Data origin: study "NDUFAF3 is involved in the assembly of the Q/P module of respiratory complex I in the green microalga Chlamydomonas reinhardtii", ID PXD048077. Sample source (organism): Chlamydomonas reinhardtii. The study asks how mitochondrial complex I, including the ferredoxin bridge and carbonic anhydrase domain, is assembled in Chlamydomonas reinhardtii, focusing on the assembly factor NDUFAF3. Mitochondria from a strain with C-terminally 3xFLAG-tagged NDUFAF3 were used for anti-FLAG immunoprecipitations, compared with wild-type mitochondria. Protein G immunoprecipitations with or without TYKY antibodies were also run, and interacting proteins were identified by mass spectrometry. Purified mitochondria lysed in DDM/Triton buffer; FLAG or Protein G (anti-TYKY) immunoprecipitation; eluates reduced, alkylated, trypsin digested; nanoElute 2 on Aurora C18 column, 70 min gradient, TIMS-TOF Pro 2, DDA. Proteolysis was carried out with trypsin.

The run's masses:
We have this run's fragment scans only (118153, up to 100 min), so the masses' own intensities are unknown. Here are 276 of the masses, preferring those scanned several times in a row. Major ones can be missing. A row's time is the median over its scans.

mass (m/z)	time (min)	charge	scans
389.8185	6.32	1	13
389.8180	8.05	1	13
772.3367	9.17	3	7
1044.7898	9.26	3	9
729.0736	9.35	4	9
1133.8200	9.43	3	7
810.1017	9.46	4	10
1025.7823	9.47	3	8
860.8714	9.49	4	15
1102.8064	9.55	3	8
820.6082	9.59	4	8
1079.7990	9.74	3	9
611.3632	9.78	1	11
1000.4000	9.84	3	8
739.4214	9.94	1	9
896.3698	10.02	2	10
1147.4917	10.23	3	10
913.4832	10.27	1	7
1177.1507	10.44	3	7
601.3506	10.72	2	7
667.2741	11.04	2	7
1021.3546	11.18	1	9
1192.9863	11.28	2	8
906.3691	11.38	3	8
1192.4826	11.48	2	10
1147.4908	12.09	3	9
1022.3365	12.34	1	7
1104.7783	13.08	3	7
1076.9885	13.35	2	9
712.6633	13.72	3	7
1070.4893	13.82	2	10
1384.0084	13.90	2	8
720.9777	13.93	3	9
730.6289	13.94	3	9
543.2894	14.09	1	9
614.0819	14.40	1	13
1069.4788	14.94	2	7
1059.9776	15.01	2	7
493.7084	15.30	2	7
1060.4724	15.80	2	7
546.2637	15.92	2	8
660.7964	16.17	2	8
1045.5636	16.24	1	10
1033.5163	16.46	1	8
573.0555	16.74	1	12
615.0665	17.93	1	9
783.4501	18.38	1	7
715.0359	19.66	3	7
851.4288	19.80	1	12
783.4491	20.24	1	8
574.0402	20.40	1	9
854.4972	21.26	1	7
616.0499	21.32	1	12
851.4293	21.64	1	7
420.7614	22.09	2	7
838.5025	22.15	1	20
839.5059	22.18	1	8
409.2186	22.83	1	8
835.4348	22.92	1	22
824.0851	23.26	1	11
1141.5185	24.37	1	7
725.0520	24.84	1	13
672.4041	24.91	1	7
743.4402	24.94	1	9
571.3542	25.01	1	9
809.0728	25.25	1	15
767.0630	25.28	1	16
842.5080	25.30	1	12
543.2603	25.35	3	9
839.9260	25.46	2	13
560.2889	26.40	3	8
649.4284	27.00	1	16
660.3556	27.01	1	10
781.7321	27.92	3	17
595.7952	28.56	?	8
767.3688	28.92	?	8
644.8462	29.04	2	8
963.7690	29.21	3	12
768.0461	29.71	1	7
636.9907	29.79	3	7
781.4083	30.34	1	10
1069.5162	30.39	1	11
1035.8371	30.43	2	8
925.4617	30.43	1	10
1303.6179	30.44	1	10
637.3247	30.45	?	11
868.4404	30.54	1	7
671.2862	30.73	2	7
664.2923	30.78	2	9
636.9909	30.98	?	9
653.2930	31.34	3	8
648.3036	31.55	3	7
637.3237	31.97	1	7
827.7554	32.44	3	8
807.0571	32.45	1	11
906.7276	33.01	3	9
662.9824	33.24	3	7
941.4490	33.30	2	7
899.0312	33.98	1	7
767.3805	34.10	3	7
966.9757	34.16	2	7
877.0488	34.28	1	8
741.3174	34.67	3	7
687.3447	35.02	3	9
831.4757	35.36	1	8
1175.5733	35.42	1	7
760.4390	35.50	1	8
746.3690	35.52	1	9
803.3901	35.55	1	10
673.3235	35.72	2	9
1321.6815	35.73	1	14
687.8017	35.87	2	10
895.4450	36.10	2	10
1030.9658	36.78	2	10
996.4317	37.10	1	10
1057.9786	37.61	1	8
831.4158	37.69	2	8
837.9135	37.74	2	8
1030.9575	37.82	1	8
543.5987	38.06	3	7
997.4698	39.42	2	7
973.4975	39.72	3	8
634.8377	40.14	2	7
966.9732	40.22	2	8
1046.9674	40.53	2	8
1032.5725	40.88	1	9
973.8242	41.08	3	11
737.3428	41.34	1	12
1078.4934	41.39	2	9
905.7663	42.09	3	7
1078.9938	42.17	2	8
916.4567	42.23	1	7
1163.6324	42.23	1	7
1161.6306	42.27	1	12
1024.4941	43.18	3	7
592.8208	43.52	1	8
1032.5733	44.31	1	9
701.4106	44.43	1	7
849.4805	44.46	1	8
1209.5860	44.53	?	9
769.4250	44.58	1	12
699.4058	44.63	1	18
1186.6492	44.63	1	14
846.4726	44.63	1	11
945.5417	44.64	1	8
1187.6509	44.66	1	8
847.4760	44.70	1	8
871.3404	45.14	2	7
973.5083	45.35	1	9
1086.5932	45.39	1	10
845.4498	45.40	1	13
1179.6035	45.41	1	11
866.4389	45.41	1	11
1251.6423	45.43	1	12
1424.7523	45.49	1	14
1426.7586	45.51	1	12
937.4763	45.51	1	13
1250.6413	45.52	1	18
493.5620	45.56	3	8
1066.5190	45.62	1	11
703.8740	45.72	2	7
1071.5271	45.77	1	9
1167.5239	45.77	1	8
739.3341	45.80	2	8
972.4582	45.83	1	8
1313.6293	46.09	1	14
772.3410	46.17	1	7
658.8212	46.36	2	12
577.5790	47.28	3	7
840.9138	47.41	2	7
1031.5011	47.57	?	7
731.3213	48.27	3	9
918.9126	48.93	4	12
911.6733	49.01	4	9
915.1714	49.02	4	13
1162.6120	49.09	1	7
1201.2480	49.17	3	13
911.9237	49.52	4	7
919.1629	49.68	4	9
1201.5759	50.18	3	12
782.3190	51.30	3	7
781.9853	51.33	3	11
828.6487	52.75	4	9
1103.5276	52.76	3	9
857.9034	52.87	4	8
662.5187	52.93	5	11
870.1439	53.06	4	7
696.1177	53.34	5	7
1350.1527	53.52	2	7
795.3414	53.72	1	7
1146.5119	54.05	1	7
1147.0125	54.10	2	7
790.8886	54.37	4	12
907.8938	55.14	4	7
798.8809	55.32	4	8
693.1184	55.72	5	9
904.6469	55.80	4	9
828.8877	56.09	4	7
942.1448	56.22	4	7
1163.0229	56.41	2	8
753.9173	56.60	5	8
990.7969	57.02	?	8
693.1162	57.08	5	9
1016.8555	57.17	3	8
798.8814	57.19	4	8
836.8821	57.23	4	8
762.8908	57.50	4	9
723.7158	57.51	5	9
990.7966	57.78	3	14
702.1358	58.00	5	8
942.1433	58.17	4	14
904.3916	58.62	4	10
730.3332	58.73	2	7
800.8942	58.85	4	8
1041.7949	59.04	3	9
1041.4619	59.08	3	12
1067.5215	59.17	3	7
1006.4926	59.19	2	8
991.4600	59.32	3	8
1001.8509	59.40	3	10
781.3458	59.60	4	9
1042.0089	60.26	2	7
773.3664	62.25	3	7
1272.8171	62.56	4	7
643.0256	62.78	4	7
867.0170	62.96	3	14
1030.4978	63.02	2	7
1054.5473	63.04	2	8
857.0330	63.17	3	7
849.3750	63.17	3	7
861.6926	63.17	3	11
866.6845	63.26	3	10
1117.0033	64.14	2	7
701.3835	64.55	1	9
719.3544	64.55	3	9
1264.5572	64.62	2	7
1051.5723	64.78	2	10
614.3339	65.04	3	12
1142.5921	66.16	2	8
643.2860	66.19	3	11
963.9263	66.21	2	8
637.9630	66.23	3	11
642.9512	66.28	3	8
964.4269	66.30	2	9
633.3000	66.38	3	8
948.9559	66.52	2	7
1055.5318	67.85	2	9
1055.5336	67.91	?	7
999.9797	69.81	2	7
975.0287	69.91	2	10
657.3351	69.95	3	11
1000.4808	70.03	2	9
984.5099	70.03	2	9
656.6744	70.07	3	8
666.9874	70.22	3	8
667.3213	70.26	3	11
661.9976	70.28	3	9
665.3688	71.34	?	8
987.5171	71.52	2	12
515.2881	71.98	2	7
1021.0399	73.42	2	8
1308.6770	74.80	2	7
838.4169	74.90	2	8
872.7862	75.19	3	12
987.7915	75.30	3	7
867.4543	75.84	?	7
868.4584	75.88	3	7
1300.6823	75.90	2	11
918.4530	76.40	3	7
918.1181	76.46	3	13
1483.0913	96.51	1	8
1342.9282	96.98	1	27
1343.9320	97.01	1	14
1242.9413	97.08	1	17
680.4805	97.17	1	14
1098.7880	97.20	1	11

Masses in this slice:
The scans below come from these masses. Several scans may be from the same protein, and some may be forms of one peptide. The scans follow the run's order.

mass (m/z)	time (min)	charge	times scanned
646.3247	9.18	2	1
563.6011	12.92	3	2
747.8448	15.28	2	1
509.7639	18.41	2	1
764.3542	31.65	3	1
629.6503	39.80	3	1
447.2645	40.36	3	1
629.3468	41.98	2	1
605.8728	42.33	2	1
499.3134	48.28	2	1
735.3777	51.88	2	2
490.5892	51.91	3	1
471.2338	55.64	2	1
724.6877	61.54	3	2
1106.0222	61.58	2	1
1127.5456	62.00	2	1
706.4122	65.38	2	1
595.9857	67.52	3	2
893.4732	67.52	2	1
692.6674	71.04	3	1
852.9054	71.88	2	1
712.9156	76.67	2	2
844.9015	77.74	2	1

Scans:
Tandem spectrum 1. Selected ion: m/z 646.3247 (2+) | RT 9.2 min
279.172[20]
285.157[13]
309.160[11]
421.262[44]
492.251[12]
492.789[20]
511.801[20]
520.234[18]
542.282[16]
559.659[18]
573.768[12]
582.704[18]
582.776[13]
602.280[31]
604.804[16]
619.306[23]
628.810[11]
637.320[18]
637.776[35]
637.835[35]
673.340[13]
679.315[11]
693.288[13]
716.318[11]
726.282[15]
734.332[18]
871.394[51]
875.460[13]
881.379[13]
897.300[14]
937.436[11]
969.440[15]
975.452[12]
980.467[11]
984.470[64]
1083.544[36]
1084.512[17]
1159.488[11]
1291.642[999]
Candidates, best first:
- HAVLHDQTN(+0.98)GAK, favoured
Protein: 2-oxoglutarate dehydrogenase, mitochondrial (CHLRE_12g537200v5, A0A2K3D581), if the peptide is right
Peak labels:
mz,ion
421.262,b4
542.282,y10++
602.280,y6-NH3
619.306,y6
637.320,parent-H2O++
673.340,b6
716.318,y7-H2O
734.332,y7
871.394,y8
984.470,y9
1083.544,y10
1291.642,parent

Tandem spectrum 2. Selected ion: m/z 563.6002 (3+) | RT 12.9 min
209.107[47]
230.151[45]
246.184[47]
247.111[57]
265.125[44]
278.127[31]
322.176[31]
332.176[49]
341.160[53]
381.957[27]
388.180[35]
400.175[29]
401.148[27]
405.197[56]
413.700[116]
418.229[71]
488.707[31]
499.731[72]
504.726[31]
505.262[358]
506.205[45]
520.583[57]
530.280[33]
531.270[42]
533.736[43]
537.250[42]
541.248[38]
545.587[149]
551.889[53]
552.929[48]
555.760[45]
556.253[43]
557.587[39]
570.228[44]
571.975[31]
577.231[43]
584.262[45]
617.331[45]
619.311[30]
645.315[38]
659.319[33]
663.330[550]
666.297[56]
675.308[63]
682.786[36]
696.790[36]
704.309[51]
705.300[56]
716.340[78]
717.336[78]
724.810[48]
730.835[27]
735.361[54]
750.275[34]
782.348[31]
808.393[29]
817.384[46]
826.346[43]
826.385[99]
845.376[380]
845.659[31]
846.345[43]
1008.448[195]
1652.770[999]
Candidates, best first:
- EPIAHEGEYTGSGDVK, probable
Protein: 2-oxoglutarate dehydrogenase, mitochondrial (CHLRE_12g537200v5, A0A2K3D581)
Peak labels:
mz,ion
246.184,y2
322.176,b3-H2O
413.700,y8++
418.229,y4
504.726,b9-H2O++
505.262,y5
520.583,y15+++
557.587,parent-H2O+++
645.315,y7-H2O
659.319,b6-H2O
663.330,y7
666.297,y13-H2O++
675.308,y13++
716.340,b7-H2O
808.393,y8-H2O
826.385,y8
845.376,b8-H2O
1008.448,b9-H2O

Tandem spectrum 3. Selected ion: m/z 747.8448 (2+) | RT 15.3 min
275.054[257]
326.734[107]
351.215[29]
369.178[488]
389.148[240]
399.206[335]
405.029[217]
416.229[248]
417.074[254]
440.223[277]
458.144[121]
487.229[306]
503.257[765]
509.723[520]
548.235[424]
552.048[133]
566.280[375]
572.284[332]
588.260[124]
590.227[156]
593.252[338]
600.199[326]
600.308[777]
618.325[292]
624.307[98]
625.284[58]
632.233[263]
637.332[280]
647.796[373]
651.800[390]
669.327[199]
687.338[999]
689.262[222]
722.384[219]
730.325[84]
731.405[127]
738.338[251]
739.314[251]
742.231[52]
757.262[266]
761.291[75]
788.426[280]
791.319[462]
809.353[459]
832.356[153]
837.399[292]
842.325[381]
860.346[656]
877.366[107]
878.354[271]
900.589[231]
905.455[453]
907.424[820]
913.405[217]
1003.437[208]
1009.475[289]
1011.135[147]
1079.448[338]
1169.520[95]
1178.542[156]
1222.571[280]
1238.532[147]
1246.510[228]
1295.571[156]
Candidates, best first:
- SLGNDTGYSPSPSGR, probable
Protein: Uncharacterized protein (CHLRE_16g668350v5, A8ISL9)
Peak labels:
mz,ion
369.178,int. SPSP
416.229,y4
503.257,y5
588.260,b6
600.308,y6
647.796,y13++
669.327,y7-H2O
687.338,y7
791.319,b8-NH3
877.366,b9-H2O
878.354,b9-NH3
907.424,y9
1079.448,b11
1246.510,b13-NH3

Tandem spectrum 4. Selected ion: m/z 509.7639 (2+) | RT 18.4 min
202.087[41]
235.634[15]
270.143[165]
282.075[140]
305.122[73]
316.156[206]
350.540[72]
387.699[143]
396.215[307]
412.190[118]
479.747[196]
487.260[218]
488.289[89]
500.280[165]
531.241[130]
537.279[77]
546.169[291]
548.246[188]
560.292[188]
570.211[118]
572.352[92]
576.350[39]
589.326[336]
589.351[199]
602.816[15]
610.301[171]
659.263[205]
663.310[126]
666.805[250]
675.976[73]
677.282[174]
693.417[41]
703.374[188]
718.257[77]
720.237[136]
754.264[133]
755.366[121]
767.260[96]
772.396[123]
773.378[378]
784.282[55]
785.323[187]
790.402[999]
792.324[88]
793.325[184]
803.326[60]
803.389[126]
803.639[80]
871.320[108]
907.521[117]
Candidates, best first:
- DISNTIEAR, secure
Protein: Uncharacterized protein (CHLRE_16g668350v5, A8ISL9)
Peak labels:
mz,ion
316.156,b3
412.190,b4-H2O
488.289,y4
531.241,b5
589.326,y5
703.374,y6
755.366,b7-H2O
772.396,y7-H2O
773.378,b7
790.402,y7

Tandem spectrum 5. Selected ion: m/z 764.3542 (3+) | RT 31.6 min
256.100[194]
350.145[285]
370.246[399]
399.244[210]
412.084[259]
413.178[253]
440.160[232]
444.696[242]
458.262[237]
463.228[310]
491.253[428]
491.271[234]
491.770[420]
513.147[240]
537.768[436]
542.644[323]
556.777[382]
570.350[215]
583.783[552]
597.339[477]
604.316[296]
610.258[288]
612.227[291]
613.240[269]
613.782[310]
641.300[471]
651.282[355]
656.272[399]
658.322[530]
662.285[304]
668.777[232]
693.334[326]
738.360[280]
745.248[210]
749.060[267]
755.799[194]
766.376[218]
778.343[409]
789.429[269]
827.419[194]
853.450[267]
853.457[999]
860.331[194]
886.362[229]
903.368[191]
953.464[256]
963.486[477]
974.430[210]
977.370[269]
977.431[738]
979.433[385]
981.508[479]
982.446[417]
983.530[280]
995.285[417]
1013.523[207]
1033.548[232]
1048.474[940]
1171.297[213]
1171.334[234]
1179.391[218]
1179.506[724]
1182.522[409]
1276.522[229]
Candidates, best first:
- IGAVGAQQQQMMAAQQQMDEK, probable
Protein: Uncharacterized protein (CHLRE_16g668350v5, A8ISL9)
Peak labels:
mz,ion
444.696,y7-H2O++
597.339,b7
778.343,y6
853.450,b9
903.368,y15-NH3++
963.486,b10-H2O
977.431,y8
981.508,b10
1048.474,y9
1179.506,y10

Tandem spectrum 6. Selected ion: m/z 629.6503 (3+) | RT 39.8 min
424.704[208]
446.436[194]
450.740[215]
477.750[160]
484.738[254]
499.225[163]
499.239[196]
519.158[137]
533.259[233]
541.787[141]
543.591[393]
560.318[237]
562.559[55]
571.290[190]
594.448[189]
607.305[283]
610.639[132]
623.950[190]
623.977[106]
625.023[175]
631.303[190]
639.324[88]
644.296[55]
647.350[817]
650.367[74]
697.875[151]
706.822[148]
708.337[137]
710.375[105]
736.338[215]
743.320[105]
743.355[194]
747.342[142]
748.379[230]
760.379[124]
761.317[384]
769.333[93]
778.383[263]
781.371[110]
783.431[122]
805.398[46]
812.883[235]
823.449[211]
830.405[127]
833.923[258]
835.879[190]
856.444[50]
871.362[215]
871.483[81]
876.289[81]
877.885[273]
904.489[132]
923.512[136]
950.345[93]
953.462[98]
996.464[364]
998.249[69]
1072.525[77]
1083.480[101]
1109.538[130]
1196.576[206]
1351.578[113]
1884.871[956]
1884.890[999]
Candidates, best first:
- VGQMDHTINIMSTGVQR, probable
Protein: Uncharacterized protein (CHLRE_16g668350v5, A8ISL9)
Peak labels:
mz,ion
560.318,y5
623.977,parent-NH3+++
647.350,y6
743.355,b14++
760.379,y7-H2O
769.333,b7
778.383,y7
996.464,b9
1109.538,b10

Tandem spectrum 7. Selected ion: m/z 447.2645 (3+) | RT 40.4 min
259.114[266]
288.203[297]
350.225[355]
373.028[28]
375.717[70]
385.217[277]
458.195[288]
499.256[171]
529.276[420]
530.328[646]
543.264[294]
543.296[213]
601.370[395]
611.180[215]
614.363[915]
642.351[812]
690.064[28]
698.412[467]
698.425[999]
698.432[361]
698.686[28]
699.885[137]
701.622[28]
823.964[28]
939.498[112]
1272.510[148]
Candidates, best first:
- IRN(+0.98)TGVPAELLR, probable
Protein: 2-oxoglutarate dehydrogenase, mitochondrial (CHLRE_12g537200v5, A0A2K3D581)
Peak labels:
mz,ion
288.203,y2
385.217,b3
530.328,y4
543.296,b5
601.370,y5
614.363,a6
642.351,b6
698.425,y6
939.498,b9

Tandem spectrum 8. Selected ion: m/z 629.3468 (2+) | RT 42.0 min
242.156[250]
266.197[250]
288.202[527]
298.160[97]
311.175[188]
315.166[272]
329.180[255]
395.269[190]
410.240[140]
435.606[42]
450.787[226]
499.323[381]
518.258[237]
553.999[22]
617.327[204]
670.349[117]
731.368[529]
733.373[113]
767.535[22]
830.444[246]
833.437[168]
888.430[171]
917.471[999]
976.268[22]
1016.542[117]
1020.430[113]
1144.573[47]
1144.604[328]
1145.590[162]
Candidates, best first:
- LGAVSVNVDDIR, secure
Protein: Uncharacterized protein (CHLRE_16g668350v5, A8ISL9)
Peak labels:
mz,ion
288.202,y2
315.166,int. GAVS
410.240,b5-H2O
518.258,y4
617.327,y5
731.368,y6
830.444,y7
917.471,y8
1016.542,y9
1144.604,y11

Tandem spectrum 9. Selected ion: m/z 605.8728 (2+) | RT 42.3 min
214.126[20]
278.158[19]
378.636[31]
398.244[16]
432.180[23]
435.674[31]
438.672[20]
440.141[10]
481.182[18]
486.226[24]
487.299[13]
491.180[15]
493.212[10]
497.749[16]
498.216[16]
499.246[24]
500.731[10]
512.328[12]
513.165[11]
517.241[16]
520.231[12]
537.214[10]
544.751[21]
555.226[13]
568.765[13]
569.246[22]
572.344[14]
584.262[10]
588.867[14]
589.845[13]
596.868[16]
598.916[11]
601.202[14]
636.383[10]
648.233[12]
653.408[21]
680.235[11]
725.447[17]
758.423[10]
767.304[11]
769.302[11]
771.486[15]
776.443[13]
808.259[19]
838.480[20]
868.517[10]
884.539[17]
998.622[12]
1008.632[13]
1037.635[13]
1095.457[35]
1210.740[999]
Candidates, best first:
- GRLNVLANVVR, probable
Protein: 2-oxoglutarate dehydrogenase, mitochondrial (CHLRE_12g537200v5, A0A2K3D581)
Peak labels:
mz,ion
214.126,b2
487.299,y4
596.868,parent-H2O++
636.383,b6-NH3
653.408,b6
838.480,b8
884.539,y8
1210.740,parent

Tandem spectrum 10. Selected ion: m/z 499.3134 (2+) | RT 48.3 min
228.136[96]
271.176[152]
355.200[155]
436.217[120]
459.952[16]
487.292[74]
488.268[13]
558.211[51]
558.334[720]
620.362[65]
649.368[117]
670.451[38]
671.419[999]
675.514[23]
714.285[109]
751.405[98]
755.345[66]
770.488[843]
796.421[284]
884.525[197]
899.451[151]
Candidates, best first:
- LNVLANVVR, secure
Protein: 2-oxoglutarate dehydrogenase, mitochondrial (CHLRE_12g537200v5, A0A2K3D581)
Peak labels:
mz,ion
228.136,b2
487.292,y4
558.334,y5
671.419,y6
770.488,y7
884.525,y8

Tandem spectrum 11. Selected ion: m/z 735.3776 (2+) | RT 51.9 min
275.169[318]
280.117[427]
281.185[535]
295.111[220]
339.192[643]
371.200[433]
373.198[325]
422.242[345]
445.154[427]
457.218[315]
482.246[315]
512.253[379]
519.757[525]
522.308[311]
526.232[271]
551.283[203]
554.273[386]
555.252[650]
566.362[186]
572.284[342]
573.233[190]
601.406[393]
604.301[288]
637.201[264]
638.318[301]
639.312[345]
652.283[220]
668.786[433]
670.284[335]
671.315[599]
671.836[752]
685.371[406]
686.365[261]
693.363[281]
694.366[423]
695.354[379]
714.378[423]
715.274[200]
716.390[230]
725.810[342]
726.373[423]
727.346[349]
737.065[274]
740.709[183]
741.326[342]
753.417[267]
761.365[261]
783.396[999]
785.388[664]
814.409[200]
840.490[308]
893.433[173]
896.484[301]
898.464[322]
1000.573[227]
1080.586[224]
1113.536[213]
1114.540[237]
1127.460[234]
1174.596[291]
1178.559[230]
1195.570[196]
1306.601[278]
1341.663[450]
Candidates, best first:
- KPMSQIFSEFAGK, secure
Protein: 2-oxoglutarate dehydrogenase, mitochondrial (CHLRE_12g537200v5, A0A2K3D581)
Peak labels:
mz,ion
275.169,y3
422.242,y4
551.283,y5
554.273,b5-H2O
555.252,b5-NH3
572.284,b5
638.318,y6
685.371,b6
726.373,parent-H2O++
785.388,y7
898.464,y8
1113.536,y10
1114.540,y10 iso1
1178.559,b10-NH3
1195.570,b10
1306.601,b12-NH3
1341.663,y12

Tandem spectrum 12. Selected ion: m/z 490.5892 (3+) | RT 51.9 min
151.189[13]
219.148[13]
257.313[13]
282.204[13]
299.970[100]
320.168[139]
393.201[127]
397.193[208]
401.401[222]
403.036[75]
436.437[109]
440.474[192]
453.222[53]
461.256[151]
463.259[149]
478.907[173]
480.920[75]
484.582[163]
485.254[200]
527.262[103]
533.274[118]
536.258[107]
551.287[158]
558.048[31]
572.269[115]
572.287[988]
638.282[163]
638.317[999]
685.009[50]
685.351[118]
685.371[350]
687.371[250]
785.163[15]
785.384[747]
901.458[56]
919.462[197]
Same neutral mass as scan 11, at another charge and at about the same time. The peaks in common include scan 11's b5, b6, y5, y6 and y7.
Candidates, best first:
- KPMSQIFSEFAGK, probable
Protein: 2-oxoglutarate dehydrogenase, mitochondrial (CHLRE_12g537200v5, A0A2K3D581)
Peak labels:
mz,ion
393.201,y7++
484.582,parent-H2O+++
533.274,y5-H2O
551.287,y5
572.287,b5
638.317,y6
685.371,b6
785.384,y7
901.458,b8-H2O
919.462,b8

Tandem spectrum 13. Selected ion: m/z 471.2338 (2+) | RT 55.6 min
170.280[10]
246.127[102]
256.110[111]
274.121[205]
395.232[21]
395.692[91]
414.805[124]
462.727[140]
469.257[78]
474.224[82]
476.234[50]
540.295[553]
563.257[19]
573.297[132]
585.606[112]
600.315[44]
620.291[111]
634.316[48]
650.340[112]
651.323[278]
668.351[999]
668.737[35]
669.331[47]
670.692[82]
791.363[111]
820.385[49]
Candidates, best first:
- SWQAFFR, secure
Protein: 2-oxoglutarate dehydrogenase, mitochondrial (CHLRE_12g537200v5, A0A2K3D581)
Peak labels:
mz,ion
246.127,a2
256.110,b2-H2O
274.121,b2
462.727,parent-NH3++
469.257,y3
540.295,y4
620.291,b5
651.323,y5-NH3
668.351,y5

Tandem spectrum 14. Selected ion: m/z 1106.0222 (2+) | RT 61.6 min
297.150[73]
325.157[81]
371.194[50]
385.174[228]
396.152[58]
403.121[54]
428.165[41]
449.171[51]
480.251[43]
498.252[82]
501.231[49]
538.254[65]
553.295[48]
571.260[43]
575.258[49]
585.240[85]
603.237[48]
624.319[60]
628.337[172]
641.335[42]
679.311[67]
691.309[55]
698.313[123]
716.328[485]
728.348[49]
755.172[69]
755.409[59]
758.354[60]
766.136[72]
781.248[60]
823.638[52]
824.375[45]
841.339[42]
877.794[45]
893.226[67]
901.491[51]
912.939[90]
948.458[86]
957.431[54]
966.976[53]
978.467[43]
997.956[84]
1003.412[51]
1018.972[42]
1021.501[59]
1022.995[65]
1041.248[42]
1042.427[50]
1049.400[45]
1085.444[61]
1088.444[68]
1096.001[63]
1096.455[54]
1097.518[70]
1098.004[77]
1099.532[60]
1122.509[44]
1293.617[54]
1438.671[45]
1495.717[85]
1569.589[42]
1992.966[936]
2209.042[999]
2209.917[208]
Candidates, best first:
- MSPGTELPNDLVAQYYEQR, probable
Protein: NADH:flavin oxidoreductase/NADH oxidase N-terminal domain-containing protein (CHLRE_17g727300v5, A8J6R7)
Peak labels:
mz,ion
385.174,int. PGTE
498.252,int. PGTEL
585.240,b6-H2O
603.237,b6
698.313,b7-H2O
716.328,b7
758.354,y5
948.458,y16++
957.431,y7
1097.518,parent-NH3++
1495.717,y12
1992.966,y17

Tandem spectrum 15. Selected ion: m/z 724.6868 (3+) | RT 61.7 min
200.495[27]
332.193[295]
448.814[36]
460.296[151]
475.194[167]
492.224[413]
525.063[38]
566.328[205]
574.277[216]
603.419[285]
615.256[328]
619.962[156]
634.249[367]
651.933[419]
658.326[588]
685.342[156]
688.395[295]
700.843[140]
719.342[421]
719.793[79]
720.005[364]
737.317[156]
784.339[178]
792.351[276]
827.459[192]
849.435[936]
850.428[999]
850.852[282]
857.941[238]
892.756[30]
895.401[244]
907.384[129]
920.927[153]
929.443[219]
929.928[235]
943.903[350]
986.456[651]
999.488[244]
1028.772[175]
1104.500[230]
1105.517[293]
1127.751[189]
Candidates, best first:
- SLNC(+57.02)PIFHVN(+0.98)ADDVESVVR, favoured
Protein: 2-oxoglutarate dehydrogenase, mitochondrial (CHLRE_12g537200v5, A0A2K3D581), if the peptide is right
Peak labels:
mz,ion
460.296,y4
475.194,b4
619.962,y16+++
685.342,b6
688.395,y6
792.351,b14++
849.435,y15++
920.927,y16-NH3++
929.443,y16++
986.456,y17++
1104.500,y10

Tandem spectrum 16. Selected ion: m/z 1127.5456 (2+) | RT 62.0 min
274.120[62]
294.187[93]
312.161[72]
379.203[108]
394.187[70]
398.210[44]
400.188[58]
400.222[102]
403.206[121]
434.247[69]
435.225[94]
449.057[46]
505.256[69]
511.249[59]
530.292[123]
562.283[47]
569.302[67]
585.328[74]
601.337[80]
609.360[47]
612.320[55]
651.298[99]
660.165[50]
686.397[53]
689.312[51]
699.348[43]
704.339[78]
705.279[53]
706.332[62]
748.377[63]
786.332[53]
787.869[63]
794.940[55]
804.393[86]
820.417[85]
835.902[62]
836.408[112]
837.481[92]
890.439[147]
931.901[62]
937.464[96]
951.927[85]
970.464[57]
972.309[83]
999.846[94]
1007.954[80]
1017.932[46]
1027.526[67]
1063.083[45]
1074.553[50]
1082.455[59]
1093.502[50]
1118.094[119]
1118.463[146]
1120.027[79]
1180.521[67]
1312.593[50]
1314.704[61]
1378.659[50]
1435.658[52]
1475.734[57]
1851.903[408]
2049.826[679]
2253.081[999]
Candidates, best first:
- LAMSPFTAAAISN(+0.98)QTVQESMR, outside chance
- LAMSPFTAAAISNQTVQ(+0.98)ESMR, outside chance
- LAMSPFTAAAISNQ(+0.98)TVQESMR, outside chance
The peaks do not settle the modification site.
Protein: 2-oxoglutarate dehydrogenase, mitochondrial (CHLRE_12g537200v5, A0A2K3D581), if the peptide is right
Peak labels for the leading candidate:
mz,ion
403.206,b4
748.377,b7
804.393,y15++
890.439,b9
1074.553,b11
1093.502,y9
1180.521,y10
1435.658,y13
1851.903,y17

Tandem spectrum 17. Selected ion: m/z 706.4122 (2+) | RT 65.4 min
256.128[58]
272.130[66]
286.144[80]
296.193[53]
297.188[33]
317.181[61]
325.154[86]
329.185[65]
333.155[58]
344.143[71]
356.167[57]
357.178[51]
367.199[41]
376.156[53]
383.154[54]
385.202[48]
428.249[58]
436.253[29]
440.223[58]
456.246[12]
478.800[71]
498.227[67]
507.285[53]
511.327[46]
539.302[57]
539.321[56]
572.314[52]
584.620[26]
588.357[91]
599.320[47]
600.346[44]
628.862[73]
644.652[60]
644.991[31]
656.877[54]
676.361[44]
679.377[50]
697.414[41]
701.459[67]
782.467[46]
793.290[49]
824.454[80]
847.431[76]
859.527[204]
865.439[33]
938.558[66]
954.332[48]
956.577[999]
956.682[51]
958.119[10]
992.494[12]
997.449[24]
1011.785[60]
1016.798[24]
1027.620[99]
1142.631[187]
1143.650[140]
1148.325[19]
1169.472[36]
Candidates, best first:
- VGIDAPSALVASALK, secure
Protein: Uncharacterized protein (CHLRE_16g668350v5, A8ISL9)
Peak labels:
mz,ion
256.128,int. APS
329.185,int. VASA
357.178,int. GIDA
367.199,b4-H2O
385.202,b4
428.249,a5
456.246,b5
478.800,y10++
539.321,int. PSALVA
656.877,y14++
697.414,parent-H2O++
701.459,y7
824.454,b9
859.527,y9
938.558,y10-H2O
956.577,y10
1027.620,y11
1142.631,y12

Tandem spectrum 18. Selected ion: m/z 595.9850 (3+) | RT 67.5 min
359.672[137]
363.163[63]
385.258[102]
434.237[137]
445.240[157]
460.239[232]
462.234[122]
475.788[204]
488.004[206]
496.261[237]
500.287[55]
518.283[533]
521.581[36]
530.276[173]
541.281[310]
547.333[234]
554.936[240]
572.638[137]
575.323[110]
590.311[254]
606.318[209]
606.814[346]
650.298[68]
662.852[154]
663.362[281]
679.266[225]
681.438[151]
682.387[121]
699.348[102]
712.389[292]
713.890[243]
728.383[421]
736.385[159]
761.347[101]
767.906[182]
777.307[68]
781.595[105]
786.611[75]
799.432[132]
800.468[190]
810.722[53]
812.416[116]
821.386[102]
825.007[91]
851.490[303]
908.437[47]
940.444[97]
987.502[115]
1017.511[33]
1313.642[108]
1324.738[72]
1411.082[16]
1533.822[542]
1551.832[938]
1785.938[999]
Candidates, best first:
- AYQVLGHFAADLDPLR, secure
Protein: 2-oxoglutarate dehydrogenase, mitochondrial (CHLRE_12g537200v5, A0A2K3D581)
Peak labels:
mz,ion
363.163,b3
385.258,y3
434.237,a4
462.234,b4
500.287,y4
575.323,b5
590.311,parent-NH3+++
606.318,y11++
662.852,y12++
712.389,y13++
728.383,y6
767.906,y14-NH3++
799.432,y7
987.502,b9
1533.822,y14-H2O
1551.832,y14
1785.938,parent

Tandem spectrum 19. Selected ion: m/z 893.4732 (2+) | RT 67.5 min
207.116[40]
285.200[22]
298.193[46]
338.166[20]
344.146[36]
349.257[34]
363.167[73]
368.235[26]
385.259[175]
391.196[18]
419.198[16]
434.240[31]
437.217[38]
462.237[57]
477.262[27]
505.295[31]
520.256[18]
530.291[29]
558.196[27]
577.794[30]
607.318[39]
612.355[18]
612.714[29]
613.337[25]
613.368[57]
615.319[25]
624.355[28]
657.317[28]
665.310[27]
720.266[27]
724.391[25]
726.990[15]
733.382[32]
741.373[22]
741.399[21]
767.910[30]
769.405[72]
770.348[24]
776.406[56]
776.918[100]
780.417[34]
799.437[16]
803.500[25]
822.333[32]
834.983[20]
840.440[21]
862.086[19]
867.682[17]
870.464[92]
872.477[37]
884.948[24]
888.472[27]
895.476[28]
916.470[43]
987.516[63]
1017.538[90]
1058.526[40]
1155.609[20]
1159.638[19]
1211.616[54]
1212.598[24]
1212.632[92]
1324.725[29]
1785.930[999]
Same neutral mass as scan 18, in a different charge state and at about the same time. The peaks in common include that scan's b3, b4, b9, y3 and y7.
Candidates, best first:
- AYQVLGHFAADLDPLR, secure
Protein: 2-oxoglutarate dehydrogenase, mitochondrial (CHLRE_12g537200v5, A0A2K3D581)
Peak labels:
mz,ion
207.116,a2
344.146,int. DLD
363.167,b3
368.235,y3-NH3
385.259,y3
391.196,int. YQV
434.240,a4
462.237,b4
577.794,y10++
613.368,y5
615.319,b6-NH3
767.910,y14-NH3++
769.405,b7
776.406,y14++
799.437,y7
870.464,y8
884.948,parent-NH3++
888.472,a8
916.470,b8
987.516,b9
1017.538,y9
1058.526,b10
1211.616,y11
1324.725,y12
1785.930,parent

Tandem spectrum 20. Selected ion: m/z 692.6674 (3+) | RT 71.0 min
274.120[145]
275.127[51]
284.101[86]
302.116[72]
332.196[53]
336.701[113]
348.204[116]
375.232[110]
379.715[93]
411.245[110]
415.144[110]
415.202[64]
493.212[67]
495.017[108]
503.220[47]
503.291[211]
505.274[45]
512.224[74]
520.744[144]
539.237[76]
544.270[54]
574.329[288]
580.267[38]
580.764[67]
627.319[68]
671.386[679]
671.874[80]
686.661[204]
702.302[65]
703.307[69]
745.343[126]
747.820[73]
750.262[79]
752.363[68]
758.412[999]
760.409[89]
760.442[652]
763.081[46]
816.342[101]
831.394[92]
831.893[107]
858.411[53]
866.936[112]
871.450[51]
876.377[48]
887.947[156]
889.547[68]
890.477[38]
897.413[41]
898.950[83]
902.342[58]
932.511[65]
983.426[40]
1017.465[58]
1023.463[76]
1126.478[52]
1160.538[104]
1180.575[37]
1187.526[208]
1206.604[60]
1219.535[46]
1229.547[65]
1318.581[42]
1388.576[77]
Candidates, best first:
- DWLASHWSGFMSPAQLSR, secure
Protein: 2-oxoglutarate dehydrogenase, mitochondrial (CHLRE_12g537200v5, A0A2K3D581)
Peak labels:
mz,ion
274.120,a2
284.101,b2-H2O
302.116,b2
375.232,y3
379.715,y7++
415.202,b3
503.291,y4
574.329,y5
671.386,y6
686.661,parent-H2O+++
703.307,b12++
752.363,y13++
758.412,y7
831.394,y15++
831.893,y15++ iso1
871.450,y8-H2O
887.947,y16++
983.426,b8
1180.575,y11
1187.526,b10
1318.581,b11

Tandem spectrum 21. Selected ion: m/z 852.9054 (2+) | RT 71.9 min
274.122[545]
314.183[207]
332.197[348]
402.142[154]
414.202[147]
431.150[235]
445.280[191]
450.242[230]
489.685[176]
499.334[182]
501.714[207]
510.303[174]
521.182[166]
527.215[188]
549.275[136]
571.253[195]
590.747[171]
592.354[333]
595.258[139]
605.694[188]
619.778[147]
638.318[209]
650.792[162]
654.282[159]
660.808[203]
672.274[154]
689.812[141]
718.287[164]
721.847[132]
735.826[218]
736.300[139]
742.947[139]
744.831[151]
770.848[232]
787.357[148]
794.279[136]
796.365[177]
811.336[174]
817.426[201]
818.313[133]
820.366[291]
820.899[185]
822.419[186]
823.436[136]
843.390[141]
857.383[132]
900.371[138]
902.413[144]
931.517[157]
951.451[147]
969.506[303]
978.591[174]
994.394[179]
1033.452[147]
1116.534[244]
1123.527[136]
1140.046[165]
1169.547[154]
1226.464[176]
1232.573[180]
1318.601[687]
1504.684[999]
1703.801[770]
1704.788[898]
Candidates, best first:
- LSWSDM(+15.99)FETFLANK, secure
Protein: 2-oxoglutarate dehydrogenase, mitochondrial (CHLRE_12g537200v5, A0A2K3D581)
Peak labels:
mz,ion
314.183,y3-H2O
332.197,y3
445.280,y4
571.253,b5-H2O
592.354,y5
650.792,y11-H2O++
718.287,b6-H2O
736.300,b6
787.357,y13-H2O++
796.365,y13++
820.899,parent-CH4SO++
969.506,y8
994.394,b8-H2O
1116.534,y9
1318.601,y11
1504.684,y12

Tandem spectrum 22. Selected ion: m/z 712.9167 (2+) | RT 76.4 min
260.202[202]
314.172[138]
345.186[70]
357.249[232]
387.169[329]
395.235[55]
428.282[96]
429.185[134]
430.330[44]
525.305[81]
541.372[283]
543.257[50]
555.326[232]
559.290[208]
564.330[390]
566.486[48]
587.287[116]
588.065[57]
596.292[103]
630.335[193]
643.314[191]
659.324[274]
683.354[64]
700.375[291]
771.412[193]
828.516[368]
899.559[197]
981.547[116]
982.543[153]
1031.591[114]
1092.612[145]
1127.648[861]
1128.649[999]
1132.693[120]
Candidates, best first:
- (+42.01)-AALPMASSLIAPLK, secure
Protein: NADH:flavin oxidoreductase/NADH oxidase N-terminal domain-containing protein (CHLRE_17g727300v5, A8J6R7)
Peak labels:
mz,ion
260.202,y2
357.249,y3
387.169,int. PMAS
395.235,b4
428.282,y4
541.372,y5
555.326,y11-H2O++
564.330,y11++
587.287,int. PMASSL
828.516,y8
899.559,y9
1127.648,y11
1128.649,y11 iso1

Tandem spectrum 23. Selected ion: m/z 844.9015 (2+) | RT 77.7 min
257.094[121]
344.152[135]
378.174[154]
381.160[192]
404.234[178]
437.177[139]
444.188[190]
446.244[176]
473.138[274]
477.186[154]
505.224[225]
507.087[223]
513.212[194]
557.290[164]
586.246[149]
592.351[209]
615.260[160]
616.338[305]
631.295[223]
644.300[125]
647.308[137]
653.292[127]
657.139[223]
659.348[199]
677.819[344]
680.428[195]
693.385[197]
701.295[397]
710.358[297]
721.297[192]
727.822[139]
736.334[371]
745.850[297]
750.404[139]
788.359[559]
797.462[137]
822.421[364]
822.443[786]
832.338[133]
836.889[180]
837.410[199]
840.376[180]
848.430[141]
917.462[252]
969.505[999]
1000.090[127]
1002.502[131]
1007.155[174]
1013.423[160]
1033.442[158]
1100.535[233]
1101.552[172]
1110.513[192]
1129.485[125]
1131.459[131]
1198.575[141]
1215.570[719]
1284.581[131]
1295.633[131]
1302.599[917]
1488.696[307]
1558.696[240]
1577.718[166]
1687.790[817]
Relative to scan 21, the neutral mass is about 16.01 Da lighter. Recurring here: scan 21's y5 and y8. Moved by the same mass, divided by the ion's charge: that scan's y9 to 1100.535, y11 to 1302.599, y12 to 1488.696, y13++ to 788.359.
Candidates, best first:
- LSWSDMFETFLANK, secure
Protein: 2-oxoglutarate dehydrogenase, mitochondrial (CHLRE_12g537200v5, A0A2K3D581)
Peak labels:
mz,ion
592.351,y5
693.385,y6
736.334,y12-NH3++
788.359,y13++
822.443,y7
969.505,y8
1100.535,y9
1215.570,y10
1284.581,y11-H2O
1302.599,y11
1488.696,y12
1558.696,y13-NH3

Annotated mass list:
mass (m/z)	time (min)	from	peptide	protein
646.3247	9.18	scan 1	HAVLHDQTN(+0.98)GAK (uncertain)	2-oxoglutarate dehydrogenase, mitochondrial (A0A2K3D581), if the peptide is right
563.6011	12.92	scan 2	EPIAHEGEYTGSGDVK	2-oxoglutarate dehydrogenase, mitochondrial (A0A2K3D581)
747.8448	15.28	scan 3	SLGNDTGYSPSPSGR	Uncharacterized protein (A8ISL9)
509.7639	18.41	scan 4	DISNTIEAR	Uncharacterized protein (A8ISL9)
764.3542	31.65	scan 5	IGAVGAQQQQMMAAQQQMDEK	Uncharacterized protein (A8ISL9)
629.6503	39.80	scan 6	VGQMDHTINIMSTGVQR	Uncharacterized protein (A8ISL9)
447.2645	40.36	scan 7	IRN(+0.98)TGVPAELLR	2-oxoglutarate dehydrogenase, mitochondrial (A0A2K3D581)
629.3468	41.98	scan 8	LGAVSVNVDDIR	Uncharacterized protein (A8ISL9)
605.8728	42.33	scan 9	GRLNVLANVVR	2-oxoglutarate dehydrogenase, mitochondrial (A0A2K3D581)
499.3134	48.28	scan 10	LNVLANVVR	2-oxoglutarate dehydrogenase, mitochondrial (A0A2K3D581)
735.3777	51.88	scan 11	KPMSQIFSEFAGK	2-oxoglutarate dehydrogenase, mitochondrial (A0A2K3D581)
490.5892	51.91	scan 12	KPMSQIFSEFAGK	2-oxoglutarate dehydrogenase, mitochondrial (A0A2K3D581)
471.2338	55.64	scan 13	SWQAFFR	2-oxoglutarate dehydrogenase, mitochondrial (A0A2K3D581)
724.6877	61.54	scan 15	SLNC(+57.02)PIFHVN(+0.98)ADDVESVVR (uncertain)	2-oxoglutarate dehydrogenase, mitochondrial (A0A2K3D581), if the peptide is right
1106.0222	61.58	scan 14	MSPGTELPNDLVAQYYEQR	NADH:flavin oxidoreductase/NADH oxidase N-terminal domain-containing protein (A8J6R7)
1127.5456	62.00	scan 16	LAMSPFTAAAISN(+0.98)QTVQESMR (only a guess)	2-oxoglutarate dehydrogenase, mitochondrial (A0A2K3D581), if the peptide is right
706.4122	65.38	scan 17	VGIDAPSALVASALK	Uncharacterized protein (A8ISL9)
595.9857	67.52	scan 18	AYQVLGHFAADLDPLR	2-oxoglutarate dehydrogenase, mitochondrial (A0A2K3D581)
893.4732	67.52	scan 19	AYQVLGHFAADLDPLR	2-oxoglutarate dehydrogenase, mitochondrial (A0A2K3D581)
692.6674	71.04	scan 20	DWLASHWSGFMSPAQLSR	2-oxoglutarate dehydrogenase, mitochondrial (A0A2K3D581)
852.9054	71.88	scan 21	LSWSDM(+15.99)FETFLANK	2-oxoglutarate dehydrogenase, mitochondrial (A0A2K3D581)
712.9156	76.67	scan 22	(+42.01)-AALPMASSLIAPLK	NADH:flavin oxidoreductase/NADH oxidase N-terminal domain-containing protein (A8J6R7)
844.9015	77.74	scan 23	LSWSDMFETFLANK	2-oxoglutarate dehydrogenase, mitochondrial (A0A2K3D581)

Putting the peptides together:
- Scans 2, 7, 9, 10, 11, 12, 13, 18, 19, 20, 21 and 23: 9 peptides of 2-oxoglutarate dehydrogenase, mitochondrial (CHLRE_12g537200v5, A0A2K3D581). These scans cover residues 80-86, 136-151, 252-265, 307-346 and 579-608 of its 1042 residues. Scans 1, 15 and 16 may belong here too.
- Scans 3, 4, 5, 6, 8 and 17: 6 peptides of Uncharacterized protein (CHLRE_16g668350v5, A8ISL9). These scans cover residues 24-53 and 160-218 of its 371 residues.
- Scans 14 and 22: 2 peptides of NADH:flavin oxidoreductase/NADH oxidase N-terminal domain-containing protein (CHLRE_17g727300v5, A8J6R7). These scans cover residues 2-15 and 35-53 of its 391 residues.